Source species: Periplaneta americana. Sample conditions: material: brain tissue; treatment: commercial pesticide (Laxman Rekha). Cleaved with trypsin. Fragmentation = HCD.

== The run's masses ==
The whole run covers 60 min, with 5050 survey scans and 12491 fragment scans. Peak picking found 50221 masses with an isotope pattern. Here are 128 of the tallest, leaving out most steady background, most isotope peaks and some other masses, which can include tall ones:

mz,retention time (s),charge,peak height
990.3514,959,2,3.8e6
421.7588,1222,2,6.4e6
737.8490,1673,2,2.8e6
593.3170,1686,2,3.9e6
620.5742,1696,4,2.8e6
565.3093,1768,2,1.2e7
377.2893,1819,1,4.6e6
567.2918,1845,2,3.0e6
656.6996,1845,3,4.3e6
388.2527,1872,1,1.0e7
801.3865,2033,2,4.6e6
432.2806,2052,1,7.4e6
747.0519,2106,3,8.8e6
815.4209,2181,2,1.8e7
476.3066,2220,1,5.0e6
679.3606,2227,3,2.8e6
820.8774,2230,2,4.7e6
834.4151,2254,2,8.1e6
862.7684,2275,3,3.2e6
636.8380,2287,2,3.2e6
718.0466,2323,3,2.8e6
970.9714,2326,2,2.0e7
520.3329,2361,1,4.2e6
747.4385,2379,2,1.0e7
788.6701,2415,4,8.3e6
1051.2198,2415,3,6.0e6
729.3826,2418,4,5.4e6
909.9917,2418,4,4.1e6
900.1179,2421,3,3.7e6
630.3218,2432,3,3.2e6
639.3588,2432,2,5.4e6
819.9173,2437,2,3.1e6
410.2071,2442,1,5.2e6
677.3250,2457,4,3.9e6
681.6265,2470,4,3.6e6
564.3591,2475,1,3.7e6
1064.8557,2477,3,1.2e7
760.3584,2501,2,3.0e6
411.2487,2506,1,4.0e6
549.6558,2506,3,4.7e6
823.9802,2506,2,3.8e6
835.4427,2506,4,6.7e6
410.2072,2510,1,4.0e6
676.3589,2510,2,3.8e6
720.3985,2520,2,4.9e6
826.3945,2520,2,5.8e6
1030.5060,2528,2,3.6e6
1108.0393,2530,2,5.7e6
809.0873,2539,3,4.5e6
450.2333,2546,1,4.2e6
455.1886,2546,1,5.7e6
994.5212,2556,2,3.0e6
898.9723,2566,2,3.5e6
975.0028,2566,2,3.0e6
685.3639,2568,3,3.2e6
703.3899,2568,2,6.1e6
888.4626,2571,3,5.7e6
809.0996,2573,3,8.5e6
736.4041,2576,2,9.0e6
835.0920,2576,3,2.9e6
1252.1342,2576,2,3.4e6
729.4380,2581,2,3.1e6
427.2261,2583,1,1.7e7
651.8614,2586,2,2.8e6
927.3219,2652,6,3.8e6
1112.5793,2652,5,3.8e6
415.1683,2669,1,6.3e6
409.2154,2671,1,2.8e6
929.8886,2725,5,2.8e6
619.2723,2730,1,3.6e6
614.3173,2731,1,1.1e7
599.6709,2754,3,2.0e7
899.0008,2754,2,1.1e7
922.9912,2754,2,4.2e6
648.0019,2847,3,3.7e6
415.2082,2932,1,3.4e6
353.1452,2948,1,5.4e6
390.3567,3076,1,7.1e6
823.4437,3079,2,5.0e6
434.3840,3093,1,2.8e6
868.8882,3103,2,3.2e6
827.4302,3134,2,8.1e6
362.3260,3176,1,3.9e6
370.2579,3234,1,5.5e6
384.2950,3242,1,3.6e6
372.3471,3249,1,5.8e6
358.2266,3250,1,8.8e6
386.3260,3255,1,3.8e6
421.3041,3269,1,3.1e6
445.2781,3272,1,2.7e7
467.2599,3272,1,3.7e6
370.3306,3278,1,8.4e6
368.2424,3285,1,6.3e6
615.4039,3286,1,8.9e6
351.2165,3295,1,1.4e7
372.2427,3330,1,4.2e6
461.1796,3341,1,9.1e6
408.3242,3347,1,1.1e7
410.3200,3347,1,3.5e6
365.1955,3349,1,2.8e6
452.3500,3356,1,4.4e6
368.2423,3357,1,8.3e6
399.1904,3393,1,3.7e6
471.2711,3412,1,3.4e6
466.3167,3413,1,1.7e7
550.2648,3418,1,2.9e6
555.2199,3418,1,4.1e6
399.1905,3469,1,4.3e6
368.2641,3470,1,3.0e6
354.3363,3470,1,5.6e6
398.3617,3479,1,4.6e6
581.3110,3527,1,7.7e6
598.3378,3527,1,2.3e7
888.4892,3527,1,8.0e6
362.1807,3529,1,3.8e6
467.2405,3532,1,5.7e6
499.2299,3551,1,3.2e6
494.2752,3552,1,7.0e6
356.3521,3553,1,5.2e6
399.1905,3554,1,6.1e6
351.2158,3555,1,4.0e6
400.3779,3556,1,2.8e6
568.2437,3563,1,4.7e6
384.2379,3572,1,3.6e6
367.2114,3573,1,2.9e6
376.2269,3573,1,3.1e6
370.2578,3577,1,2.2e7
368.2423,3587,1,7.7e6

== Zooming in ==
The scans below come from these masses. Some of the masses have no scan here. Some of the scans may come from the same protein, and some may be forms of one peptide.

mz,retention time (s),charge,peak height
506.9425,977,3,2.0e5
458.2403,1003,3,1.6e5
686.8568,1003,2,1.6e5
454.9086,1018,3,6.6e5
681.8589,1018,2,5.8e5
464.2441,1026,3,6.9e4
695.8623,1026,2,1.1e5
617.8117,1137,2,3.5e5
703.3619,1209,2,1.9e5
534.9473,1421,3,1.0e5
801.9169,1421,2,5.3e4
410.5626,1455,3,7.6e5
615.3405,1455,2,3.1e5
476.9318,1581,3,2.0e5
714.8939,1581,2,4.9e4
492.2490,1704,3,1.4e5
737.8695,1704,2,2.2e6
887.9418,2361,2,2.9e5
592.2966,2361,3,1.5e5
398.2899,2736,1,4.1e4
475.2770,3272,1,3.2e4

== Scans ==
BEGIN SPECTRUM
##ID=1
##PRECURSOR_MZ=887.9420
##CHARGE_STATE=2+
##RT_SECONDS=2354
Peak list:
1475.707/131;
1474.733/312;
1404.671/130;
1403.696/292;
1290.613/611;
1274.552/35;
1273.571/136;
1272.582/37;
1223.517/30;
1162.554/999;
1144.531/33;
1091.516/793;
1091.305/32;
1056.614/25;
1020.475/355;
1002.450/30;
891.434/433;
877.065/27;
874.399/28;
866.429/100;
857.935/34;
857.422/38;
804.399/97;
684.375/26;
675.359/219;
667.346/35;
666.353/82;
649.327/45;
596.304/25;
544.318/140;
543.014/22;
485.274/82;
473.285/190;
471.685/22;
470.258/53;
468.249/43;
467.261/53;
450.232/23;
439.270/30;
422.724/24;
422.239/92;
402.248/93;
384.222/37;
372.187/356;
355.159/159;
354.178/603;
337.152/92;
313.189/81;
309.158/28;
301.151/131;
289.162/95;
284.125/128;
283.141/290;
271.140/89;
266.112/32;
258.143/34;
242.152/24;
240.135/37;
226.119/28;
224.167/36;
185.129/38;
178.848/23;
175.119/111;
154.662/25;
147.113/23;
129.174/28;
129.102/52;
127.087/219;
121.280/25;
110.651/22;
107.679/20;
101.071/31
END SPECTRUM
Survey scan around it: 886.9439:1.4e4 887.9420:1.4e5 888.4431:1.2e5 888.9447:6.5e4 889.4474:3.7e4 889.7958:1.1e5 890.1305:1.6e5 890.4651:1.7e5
Suggested sequence: EK[Carbamyl]ALQAAESEMAALNR - fairly high
From: Per a 7.02 allergen (A0A2P0XIF1)
What each peak is: 175.119: y1; 289.162: y2; 402.248: y3; 473.285: y4; 544.318: y5; 675.359: y6; 804.399: y7; 891.434: y8; 1020.475: y9; 1091.516: y10; 1162.554: y11; 1290.613: y12; 1403.696: y13; 1474.733: y14; 301.151: b2; 372.187: b3; 485.274: b4; 684.375: b6; 874.399: y8-NH3; 1144.531: y11-H2O; 1272.582: y12-H2O; 1273.571: y12-NH3; 283.141: b2-H2O; 284.125: b2-NH3; 354.178: b3-H2O; 355.159: b3-NH3; 467.261: b4-H2O; 468.249: b4-NH3; 596.304: b5-NH3; 666.353: b6-H2O; 667.346: b6-NH3; 866.429: b8-H2O; 185.129: int(AL); 242.152: int(LQ); 271.140: int(QAA); 313.189: int(ALQ); 384.222: int(ALQA); 101.071: imm(Q)

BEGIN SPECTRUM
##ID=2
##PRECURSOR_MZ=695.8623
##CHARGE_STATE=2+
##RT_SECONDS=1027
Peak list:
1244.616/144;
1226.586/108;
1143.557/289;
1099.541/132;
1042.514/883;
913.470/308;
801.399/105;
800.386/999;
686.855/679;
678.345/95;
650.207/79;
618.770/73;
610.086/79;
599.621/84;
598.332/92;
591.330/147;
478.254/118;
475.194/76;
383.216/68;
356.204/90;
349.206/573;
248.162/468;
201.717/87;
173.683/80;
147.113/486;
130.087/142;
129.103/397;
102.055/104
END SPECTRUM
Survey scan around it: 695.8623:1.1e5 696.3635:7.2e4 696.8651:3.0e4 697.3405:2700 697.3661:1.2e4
Suggested sequence: RAQLESDLETTK - high
From: Per a 7.02 allergen (A0A2P0XIF1)
What each peak is: 147.113: y1; 248.162: y2; 349.206: y3; 478.254: y4; 591.330: y5; 356.204: b3; 598.332: b5; 800.386: b7; 913.470: b8; 1042.514: b9; 1143.557: b10; 1244.616: b11; 129.103: y1-H2O; 130.087: y1-NH3; 1226.586: b11-H2O; 686.855: precursor-H2O 2+; 102.055: imm(E)

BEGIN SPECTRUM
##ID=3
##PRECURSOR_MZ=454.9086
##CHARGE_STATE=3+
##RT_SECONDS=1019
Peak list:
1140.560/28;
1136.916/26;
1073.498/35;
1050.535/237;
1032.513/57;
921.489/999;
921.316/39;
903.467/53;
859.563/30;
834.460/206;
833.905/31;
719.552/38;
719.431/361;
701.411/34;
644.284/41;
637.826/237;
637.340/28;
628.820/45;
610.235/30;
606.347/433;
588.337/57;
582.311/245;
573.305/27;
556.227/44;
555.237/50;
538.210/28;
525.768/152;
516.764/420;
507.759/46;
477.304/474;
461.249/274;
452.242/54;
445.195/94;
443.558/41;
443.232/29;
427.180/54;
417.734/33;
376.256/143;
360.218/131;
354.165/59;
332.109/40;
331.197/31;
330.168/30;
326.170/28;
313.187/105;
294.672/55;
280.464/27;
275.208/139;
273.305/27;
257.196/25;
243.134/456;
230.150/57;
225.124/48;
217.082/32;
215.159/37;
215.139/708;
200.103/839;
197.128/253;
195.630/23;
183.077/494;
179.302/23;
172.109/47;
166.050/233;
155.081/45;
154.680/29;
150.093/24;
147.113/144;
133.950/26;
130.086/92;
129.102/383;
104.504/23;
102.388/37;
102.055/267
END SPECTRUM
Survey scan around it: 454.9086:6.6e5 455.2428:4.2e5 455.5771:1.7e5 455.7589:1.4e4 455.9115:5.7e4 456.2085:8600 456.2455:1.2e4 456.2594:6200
Suggested sequence: AQLESDLETTKK - high
From: Per a 7.02 allergen (A0A2P0XIF1)
What each peak is: 147.113: y1; 275.208: y2; 376.256: y3; 477.304: y4; 606.347: y5; 719.431: y6; 360.218: y6 2+; 834.460: y7; 417.734: y7 2+; 921.489: y8; 461.249: y8 2+; 1050.535: y9; 525.768: y9 2+; 582.311: y10 2+; 200.103: b2; 313.187: b3; 644.284: b6; 129.102: y1-H2O; 130.086: y1-NH3; 257.196: y2-H2O; 230.150: y4-H2O 2+; 588.337: y5-H2O; 294.672: y5-H2O 2+; 452.242: y8-H2O 2+; 1032.513: y9-H2O; 516.764: y9-H2O 2+; 573.305: y10-H2O 2+; 637.340: y11-H2O 2+; 637.826: y11-NH3 2+; 183.077: b2-NH3; 172.109: a2; 215.139: int(LE-CO); 217.082: int(ES); 225.124: int(LE-H2O); 243.134: int(LE); 330.168: int(LES); 331.197: int(TTK); 332.109: int(ESD); 445.195: int(LESD); 102.055: imm(E)

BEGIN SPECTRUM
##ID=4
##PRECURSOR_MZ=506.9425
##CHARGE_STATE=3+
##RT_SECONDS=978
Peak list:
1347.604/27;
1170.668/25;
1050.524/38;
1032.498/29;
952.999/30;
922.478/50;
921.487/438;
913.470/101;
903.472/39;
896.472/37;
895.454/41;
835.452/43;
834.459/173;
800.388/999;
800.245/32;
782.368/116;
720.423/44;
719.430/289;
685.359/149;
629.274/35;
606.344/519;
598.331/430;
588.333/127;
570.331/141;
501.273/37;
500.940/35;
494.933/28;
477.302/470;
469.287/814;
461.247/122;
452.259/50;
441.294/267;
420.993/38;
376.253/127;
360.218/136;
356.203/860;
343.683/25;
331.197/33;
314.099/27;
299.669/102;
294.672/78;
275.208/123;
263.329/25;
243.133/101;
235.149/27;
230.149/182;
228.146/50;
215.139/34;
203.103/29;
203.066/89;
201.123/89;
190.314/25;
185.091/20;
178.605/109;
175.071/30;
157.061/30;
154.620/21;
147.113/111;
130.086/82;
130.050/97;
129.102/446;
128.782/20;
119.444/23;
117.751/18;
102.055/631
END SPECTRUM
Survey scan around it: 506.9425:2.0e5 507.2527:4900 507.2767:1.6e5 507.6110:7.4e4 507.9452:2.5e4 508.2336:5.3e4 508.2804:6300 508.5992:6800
Against scan 2, this peptide measures about 128.10 Da heavier. Shared peaks include that scan's b3, b5, b7, b8 and y1. Moved by the same mass: that scan's y2 to 376.253 (y3 here), y3 to 477.302 (y4 here), y4 to 606.344 (y5 here), y5 to 719.430 (y6 here).
Suggested sequence: RAQLESDLETTKK - high
From: Per a 7.02 allergen (A0A2P0XIF1)
What each peak is: 147.113: y1; 275.208: y2; 376.253: y3; 477.302: y4; 606.344: y5; 719.430: y6; 360.218: y6 2+; 834.459: y7; 921.487: y8; 461.247: y8 2+; 1050.524: y9; 228.146: b2; 356.203: b3; 178.605: b3 2+; 469.287: b4; 235.149: b4 2+; 598.331: b5; 299.669: b5 2+; 685.359: b6; 800.388: b7; 913.470: b8; 129.102: y1-H2O; 130.086: y1-NH3; 230.149: y4-H2O 2+; 588.333: y5-H2O; 294.672: y5-H2O 2+; 903.472: y8-H2O; 452.259: b4-NH3; 895.454: b8-H2O; 441.294: a4; 570.331: a5; 500.940: precursor-H2O 3+; 175.071: int(SD-CO); 185.091: int(TT-H2O); 203.066: int(SD); 203.103: int(TT); 215.139: int(LE-CO); 243.133: int(LE); 331.197: int(TTK); 102.055: imm(E); 501.273: precursor-H2O 3+ isotope

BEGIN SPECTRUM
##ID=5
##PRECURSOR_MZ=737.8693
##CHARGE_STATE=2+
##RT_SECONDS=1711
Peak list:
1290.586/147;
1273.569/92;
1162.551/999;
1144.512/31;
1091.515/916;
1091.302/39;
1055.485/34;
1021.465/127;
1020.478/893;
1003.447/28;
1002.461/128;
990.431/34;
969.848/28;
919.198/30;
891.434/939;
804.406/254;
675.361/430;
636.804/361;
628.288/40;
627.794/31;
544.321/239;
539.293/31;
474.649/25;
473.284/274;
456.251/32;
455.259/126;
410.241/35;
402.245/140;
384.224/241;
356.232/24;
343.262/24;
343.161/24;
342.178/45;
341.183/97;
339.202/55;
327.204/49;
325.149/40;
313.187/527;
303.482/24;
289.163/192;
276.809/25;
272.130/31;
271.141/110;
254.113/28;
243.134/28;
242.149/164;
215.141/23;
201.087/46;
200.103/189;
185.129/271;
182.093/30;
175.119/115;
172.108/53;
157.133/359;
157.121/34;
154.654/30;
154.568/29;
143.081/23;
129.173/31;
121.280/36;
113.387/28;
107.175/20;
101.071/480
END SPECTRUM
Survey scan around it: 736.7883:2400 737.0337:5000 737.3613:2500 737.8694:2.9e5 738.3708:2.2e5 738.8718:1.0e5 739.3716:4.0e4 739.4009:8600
Relative to scan 1, this peptide measures about 300.15 Da lighter. Shared peaks include that scan's y4, y5, y6, y7, y8, y9, y10 and y11. Moved by the same mass: that scan's b4 to 185.129 (b2 here), b6 to 384.224 (b4 here).
Suggested sequence: ALQAAESEMAALNR - high
From: Per a 7.02 allergen (A0A2P0XIF1)
What each peak is: 175.119: y1; 289.163: y2; 402.245: y3; 473.284: y4; 544.321: y5; 675.361: y6; 804.406: y7; 891.434: y8; 1020.478: y9; 1091.515: y10; 1162.551: y11; 185.129: b2; 313.187: b3; 384.224: b4; 455.259: b5; 1002.461: b10; 456.251: y4-NH3; 1003.447: y9-NH3; 636.804: y12-H2O 2+; 1055.485: b11-H2O; 157.133: a2; 356.232: a4; 143.081: int(AA); 172.108: int(QA-CO); 200.103: int(QA); 201.087: int(AE); 242.149: int(LQ); 271.141: int(QAA); 101.071: imm(Q)

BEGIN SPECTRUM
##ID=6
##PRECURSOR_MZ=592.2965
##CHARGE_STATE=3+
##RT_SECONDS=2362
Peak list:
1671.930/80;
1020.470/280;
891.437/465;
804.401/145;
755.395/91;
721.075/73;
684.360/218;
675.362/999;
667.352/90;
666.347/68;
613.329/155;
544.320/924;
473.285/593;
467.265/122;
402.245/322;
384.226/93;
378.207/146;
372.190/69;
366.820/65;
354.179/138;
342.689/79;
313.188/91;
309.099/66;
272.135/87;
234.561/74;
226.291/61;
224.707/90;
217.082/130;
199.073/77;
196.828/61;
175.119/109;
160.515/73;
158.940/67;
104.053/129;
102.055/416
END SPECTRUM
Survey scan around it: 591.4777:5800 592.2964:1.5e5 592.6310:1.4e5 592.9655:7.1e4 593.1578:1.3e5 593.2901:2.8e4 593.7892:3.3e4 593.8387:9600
Same neutral mass as scan 1, in a different charge state and at about the same time. Shared peaks include scan 1's y1, y3, y4, y5, y6, y7, y8 and y9.
Suggested sequence: EK[Carbamyl]ALQAAESEMAALNR - low; alternatively [Carbamyl]-EKALQAAESEMAALNR - very low
From: Per a 7.02 allergen (A0A2P0XIF1)
What each peak is, taking the likeliest candidate: 175.119: y1; 402.245: y3; 473.285: y4; 544.320: y5; 675.362: y6; 804.401: y7; 891.437: y8; 1020.470: y9; 372.190: b3; 613.329: b5; 684.360: b6; 342.689: b6 2+; 755.395: b7; 378.207: b7 2+; 272.135: y2-NH3; 354.179: b3-H2O; 467.265: b4-H2O; 666.347: b6-H2O; 667.352: b6-NH3; 102.055: a1; 199.073: int(ES-H2O); 217.082: int(ES); 313.188: int(ALQ); 384.226: int(ALQA); 104.053: imm(M)

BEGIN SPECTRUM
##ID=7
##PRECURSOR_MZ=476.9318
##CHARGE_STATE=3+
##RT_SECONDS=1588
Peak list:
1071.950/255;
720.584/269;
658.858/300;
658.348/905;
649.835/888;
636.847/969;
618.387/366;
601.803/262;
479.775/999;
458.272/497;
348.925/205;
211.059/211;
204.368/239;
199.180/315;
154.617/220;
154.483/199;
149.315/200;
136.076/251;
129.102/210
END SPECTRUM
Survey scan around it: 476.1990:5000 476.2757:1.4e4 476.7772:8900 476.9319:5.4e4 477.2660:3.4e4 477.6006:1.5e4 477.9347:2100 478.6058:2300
Suggested sequence: ILEDVRDLEK[Carbamyl]R - very low
From: Per a 7.02 allergen (A0A2P0XIF1), if the peptide is right
What each peak is: 479.775: y7 2+; 601.803: y9 2+; 658.348: y10 2+; 649.835: y10-NH3 2+; 199.180: a2

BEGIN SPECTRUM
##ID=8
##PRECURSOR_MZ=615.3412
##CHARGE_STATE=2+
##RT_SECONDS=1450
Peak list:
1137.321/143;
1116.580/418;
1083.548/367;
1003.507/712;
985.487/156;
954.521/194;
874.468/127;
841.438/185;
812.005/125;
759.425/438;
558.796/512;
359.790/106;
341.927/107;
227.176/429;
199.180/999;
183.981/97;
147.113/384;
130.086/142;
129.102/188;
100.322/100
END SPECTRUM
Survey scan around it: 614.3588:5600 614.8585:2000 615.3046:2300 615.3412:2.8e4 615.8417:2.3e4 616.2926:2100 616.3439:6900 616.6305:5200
Suggested sequence: ILEDVRDLEK - high
From: Per a 7.02 allergen (A0A2P0XIF1)
What each peak is: 147.113: y1; 759.425: y6; 874.468: y7; 1003.507: y8; 1116.580: y9; 558.796: y9 2+; 227.176: b2; 841.438: b7; 954.521: b8; 1083.548: b9; 129.102: y1-H2O; 130.086: y1-NH3; 985.487: y8-H2O; 199.180: a2

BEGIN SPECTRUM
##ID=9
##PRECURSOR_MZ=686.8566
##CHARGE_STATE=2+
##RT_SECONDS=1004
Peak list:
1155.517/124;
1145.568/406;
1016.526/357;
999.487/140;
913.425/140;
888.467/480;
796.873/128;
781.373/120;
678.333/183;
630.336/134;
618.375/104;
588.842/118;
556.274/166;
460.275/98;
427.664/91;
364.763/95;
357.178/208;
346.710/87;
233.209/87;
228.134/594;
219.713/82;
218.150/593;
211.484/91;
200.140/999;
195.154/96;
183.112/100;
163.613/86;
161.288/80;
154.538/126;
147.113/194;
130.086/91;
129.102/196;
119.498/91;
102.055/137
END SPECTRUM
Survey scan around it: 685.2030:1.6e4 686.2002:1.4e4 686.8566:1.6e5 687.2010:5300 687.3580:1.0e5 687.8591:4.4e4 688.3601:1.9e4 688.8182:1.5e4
Suggested sequence: NLEQANKDLEAK - high
From: Per a 7.02 allergen (A0A2P0XIF1)
What each peak is: 147.113: y1; 218.150: y2; 460.275: y4; 888.467: y8; 1016.526: y9; 1145.568: y10; 228.134: b2; 357.178: b3; 556.274: b5; 913.425: b8; 129.102: y1-H2O; 130.086: y1-NH3; 781.373: b7-NH3; 200.140: a2; 678.333: precursor-NH3 2+; 102.055: imm(E)

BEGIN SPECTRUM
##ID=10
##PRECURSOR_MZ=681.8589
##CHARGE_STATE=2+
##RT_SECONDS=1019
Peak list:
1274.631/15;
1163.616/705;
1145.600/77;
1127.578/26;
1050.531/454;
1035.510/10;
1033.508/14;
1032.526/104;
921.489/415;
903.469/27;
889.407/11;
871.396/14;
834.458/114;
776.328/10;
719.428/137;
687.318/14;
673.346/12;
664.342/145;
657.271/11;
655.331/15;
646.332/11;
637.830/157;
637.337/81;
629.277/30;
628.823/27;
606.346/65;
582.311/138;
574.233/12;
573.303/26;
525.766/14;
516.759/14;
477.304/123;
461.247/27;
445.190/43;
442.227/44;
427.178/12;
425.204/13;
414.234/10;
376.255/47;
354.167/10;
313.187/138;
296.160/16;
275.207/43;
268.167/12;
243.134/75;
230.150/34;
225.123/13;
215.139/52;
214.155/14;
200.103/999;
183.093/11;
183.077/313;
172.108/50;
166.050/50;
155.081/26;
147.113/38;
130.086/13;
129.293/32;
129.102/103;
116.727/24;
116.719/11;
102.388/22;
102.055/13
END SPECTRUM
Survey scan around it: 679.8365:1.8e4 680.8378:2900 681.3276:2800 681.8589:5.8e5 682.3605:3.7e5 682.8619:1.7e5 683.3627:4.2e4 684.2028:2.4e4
Same neutral mass as scan 3, at another charge and at about the same time. Shared peaks include that scan's y5, y6, y7, y8, y8 2+, y9, y9 2+ and y10 2+.
Suggested sequence: AQLESDLETTKK - high
From: Per a 7.02 allergen (A0A2P0XIF1)
What each peak is: 147.113: y1; 275.207: y2; 376.255: y3; 477.304: y4; 606.346: y5; 719.428: y6; 834.458: y7; 921.489: y8; 461.247: y8 2+; 1050.531: y9; 525.766: y9 2+; 1163.616: y10; 582.311: y10 2+; 200.103: b2; 313.187: b3; 442.227: b4; 129.102: y1-H2O; 130.086: y1-NH3; 903.469: y8-H2O; 1032.526: y9-H2O; 1033.508: y9-NH3; 516.759: y9-H2O 2+; 1145.600: y10-H2O; 573.303: y10-H2O 2+; 637.337: y11-H2O 2+; 637.830: y11-NH3 2+; 183.077: b2-NH3; 296.160: b3-NH3; 425.204: b4-NH3; 172.108: a2; 414.234: a4; 673.346: precursor-NH3 2+; 215.139: int(LE-CO); 225.123: int(LE-H2O); 230.150: int(TK); 243.134: int(LE); 445.190: int(LESD); 102.055: imm(E)

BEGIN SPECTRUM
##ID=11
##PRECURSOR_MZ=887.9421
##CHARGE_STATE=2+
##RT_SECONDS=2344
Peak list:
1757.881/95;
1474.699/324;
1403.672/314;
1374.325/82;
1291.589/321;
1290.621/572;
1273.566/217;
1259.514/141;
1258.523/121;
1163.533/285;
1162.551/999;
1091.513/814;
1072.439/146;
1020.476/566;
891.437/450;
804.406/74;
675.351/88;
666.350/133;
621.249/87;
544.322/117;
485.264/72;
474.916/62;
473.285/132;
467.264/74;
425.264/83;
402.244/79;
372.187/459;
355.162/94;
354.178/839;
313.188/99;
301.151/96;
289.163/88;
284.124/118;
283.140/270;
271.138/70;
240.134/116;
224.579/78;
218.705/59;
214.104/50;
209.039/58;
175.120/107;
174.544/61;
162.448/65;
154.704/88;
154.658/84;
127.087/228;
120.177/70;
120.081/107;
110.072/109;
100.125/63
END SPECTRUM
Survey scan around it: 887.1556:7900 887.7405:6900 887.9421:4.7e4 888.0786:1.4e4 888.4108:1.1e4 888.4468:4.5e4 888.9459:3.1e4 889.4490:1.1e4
The same precursor as scan 1 and at about the same time. Shared peaks include scan 1's y6, y7, y8, y9, y10, y11, y12 and y13.
Suggested sequence: EK[Carbamyl]ALQAAESEMAALNR - fairly high
From: Per a 7.02 allergen (A0A2P0XIF1)
What each peak is: 175.120: y1; 289.163: y2; 402.244: y3; 473.285: y4; 544.322: y5; 675.351: y6; 804.406: y7; 891.437: y8; 1020.476: y9; 1091.513: y10; 1162.551: y11; 1290.621: y12; 1403.672: y13; 301.151: b2; 372.187: b3; 485.264: b4; 1273.566: y12-NH3; 283.140: b2-H2O; 284.124: b2-NH3; 354.178: b3-H2O; 355.162: b3-NH3; 467.264: b4-H2O; 666.350: b6-H2O; 271.138: int(QAA); 313.188: int(ALQ)

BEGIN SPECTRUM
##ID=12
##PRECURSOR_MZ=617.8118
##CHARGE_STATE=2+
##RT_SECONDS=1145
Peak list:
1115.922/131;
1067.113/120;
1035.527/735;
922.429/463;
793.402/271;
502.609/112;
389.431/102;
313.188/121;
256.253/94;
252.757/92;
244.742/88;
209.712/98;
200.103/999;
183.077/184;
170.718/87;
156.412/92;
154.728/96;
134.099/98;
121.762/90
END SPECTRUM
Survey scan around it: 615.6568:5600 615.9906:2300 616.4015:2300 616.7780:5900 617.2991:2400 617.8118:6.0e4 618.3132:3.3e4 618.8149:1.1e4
Compared with scan 10, the neutral mass is about 128.09 Da lighter. Recurring here: scan 10's b2 and b3. Shifted by that mass: that scan's y8 to 793.402 (y7 here), y9 to 922.429 (y8 here), y10 to 1035.527 (y9 here).
Suggested sequence: AQLESDLETTK - fairly high
From: Per a 7.02 allergen (A0A2P0XIF1)
What each peak is: 793.402: y7; 922.429: y8; 1035.527: y9; 200.103: b2; 313.188: b3; 183.077: b2-NH3

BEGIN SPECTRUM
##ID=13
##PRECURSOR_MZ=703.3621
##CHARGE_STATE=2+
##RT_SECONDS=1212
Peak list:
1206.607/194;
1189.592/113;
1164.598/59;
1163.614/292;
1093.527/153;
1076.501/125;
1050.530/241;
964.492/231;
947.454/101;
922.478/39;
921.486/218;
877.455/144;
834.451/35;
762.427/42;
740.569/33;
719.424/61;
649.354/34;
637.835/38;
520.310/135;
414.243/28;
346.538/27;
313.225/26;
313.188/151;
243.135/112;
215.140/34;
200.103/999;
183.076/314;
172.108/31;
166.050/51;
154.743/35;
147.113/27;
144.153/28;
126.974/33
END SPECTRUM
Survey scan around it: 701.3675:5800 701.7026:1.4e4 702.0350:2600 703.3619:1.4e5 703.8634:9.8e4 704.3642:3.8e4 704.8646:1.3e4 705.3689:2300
Relative to scan 3, the neutral mass is about 43.01 Da heavier. Shared peaks include scan 3's b2, b3 and y1. Moved by the same mass: that scan's y4 to 520.310, y5 to 649.354, y6 to 762.427, y7 to 877.455, y8 to 964.492.
Suggested sequence: AQLESDLETTK[Carbamyl]K - medium; alternatively AQLESDLETTKK[Carbamyl] - very low
From: Per a 7.02 allergen (A0A2P0XIF1)
What each peak is, taking the likeliest candidate: 147.113: y1; 520.310: y4; 649.354: y5; 762.427: y6; 877.455: y7; 964.492: y8; 1093.527: y9; 1206.607: y10; 200.103: b2; 313.188: b3; 947.454: y8-NH3; 1076.501: y9-NH3; 1189.592: y10-NH3; 183.076: b2-NH3; 172.108: a2; 215.140: int(LE-CO); 243.135: int(LE)

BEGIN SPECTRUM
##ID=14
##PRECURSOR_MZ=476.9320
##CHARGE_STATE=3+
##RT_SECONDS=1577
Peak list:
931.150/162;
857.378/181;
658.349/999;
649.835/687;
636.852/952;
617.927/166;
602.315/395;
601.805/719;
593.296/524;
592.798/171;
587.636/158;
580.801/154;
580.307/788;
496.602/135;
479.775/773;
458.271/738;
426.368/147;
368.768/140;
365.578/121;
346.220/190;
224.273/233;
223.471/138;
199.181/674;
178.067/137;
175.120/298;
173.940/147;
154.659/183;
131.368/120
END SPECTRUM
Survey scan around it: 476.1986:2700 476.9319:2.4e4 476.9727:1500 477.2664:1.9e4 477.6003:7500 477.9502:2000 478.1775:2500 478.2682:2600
Suggested sequence: ILEDVRDLEK[Carbamyl]R - fairly high
From: Per a 7.02 allergen (A0A2P0XIF1)
What each peak is: 175.120: y1; 346.220: y2; 479.775: y7 2+; 601.805: y9 2+; 658.349: y10 2+; 592.798: y9-H2O 2+; 593.296: y9-NH3 2+; 649.835: y10-NH3 2+; 199.181: a2

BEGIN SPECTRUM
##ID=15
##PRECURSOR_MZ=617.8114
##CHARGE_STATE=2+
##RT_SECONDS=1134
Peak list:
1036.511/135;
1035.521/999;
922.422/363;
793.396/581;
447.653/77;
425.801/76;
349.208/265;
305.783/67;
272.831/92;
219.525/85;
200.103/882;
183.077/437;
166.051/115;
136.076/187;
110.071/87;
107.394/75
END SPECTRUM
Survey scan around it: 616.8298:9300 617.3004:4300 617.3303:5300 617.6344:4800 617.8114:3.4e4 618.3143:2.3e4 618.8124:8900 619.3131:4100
The same precursor as scan 12 and at about the same time. Shared peaks include that scan's b2, y7 and y9.
Suggested sequence: AQLESDLETTK - fairly high
From: Per a 7.02 allergen (A0A2P0XIF1)
What each peak is: 349.208: y3; 793.396: y7; 1035.521: y9; 200.103: b2; 183.077: b2-NH3

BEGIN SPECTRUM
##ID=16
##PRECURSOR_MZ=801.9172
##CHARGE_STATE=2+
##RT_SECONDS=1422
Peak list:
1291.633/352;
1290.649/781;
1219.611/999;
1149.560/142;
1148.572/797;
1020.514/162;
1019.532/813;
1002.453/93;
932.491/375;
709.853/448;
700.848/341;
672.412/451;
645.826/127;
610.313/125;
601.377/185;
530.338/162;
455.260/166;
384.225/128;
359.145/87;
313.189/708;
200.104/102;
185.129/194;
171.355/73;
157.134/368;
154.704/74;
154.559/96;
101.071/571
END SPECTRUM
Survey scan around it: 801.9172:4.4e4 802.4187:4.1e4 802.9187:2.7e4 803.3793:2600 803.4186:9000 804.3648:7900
Relative to scan 5, this peptide measures about 128.10 Da heavier. Shared peaks include that scan's b2, b3, b4, b5 and b10. Shifted by that mass: scan 5's y3 to 530.338 (y4 here), y4 to 601.377 (y5 here), y5 to 672.412 (y6 here), y7 to 932.491 (y8 here), y8 to 1019.532 (y9 here).
Suggested sequence: ALQAAESEMAALNRK - high
From: Per a 7.02 allergen (A0A2P0XIF1)
What each peak is: 530.338: y4; 601.377: y5; 672.412: y6; 932.491: y8; 1019.532: y9; 1148.572: y10; 1219.611: y11; 610.313: y11 2+; 1290.649: y12; 645.826: y12 2+; 709.853: y13 2+; 185.129: b2; 313.189: b3; 384.225: b4; 455.260: b5; 1002.453: b10; 700.848: y13-H2O 2+; 157.134: a2; 200.104: int(QA); 101.071: imm(Q)

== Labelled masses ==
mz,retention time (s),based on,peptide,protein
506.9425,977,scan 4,RAQLESDLETTKK,Per a 7.02 allergen (A0A2P0XIF1)
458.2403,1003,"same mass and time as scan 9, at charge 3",NLEQANKDLEAK,Per a 7.02 allergen (A0A2P0XIF1)
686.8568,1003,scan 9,NLEQANKDLEAK,Per a 7.02 allergen (A0A2P0XIF1)
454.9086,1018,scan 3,AQLESDLETTKK,Per a 7.02 allergen (A0A2P0XIF1)
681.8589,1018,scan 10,AQLESDLETTKK,Per a 7.02 allergen (A0A2P0XIF1)
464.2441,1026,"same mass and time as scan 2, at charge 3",RAQLESDLETTK,Per a 7.02 allergen (A0A2P0XIF1)
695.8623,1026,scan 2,RAQLESDLETTK,Per a 7.02 allergen (A0A2P0XIF1)
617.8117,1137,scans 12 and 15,AQLESDLETTK,Per a 7.02 allergen (A0A2P0XIF1)
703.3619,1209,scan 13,AQLESDLETTK[Carbamyl]K (site uncertain),Per a 7.02 allergen (A0A2P0XIF1)
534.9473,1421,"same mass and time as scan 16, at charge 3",ALQAAESEMAALNRK,Per a 7.02 allergen (A0A2P0XIF1)
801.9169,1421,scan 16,ALQAAESEMAALNRK,Per a 7.02 allergen (A0A2P0XIF1)
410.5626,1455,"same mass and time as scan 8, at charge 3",ILEDVRDLEK,Per a 7.02 allergen (A0A2P0XIF1)
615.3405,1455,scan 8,ILEDVRDLEK,Per a 7.02 allergen (A0A2P0XIF1)
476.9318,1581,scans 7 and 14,ILEDVRDLEK[Carbamyl]R,Per a 7.02 allergen (A0A2P0XIF1)
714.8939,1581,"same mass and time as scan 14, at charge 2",ILEDVRDLEK[Carbamyl]R,Per a 7.02 allergen (A0A2P0XIF1)
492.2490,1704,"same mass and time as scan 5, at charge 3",ALQAAESEMAALNR,Per a 7.02 allergen (A0A2P0XIF1)
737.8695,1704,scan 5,ALQAAESEMAALNR,Per a 7.02 allergen (A0A2P0XIF1)
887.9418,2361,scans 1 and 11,EK[Carbamyl]ALQAAESEMAALNR,Per a 7.02 allergen (A0A2P0XIF1)
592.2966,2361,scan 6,EK[Carbamyl]ALQAAESEMAALNR (site uncertain),Per a 7.02 allergen (A0A2P0XIF1)
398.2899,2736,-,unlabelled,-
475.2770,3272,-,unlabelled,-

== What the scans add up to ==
- Scans 1, 2, 3, 4, 5, 6, 8, 9, 10, 11, 12, 13, 14, 15 and 16: 10 peptides of Per a 7.02 allergen (A0A2P0XIF1). These scans cover residues 39-91 of its 284 residues. Scan 7 may belong here too.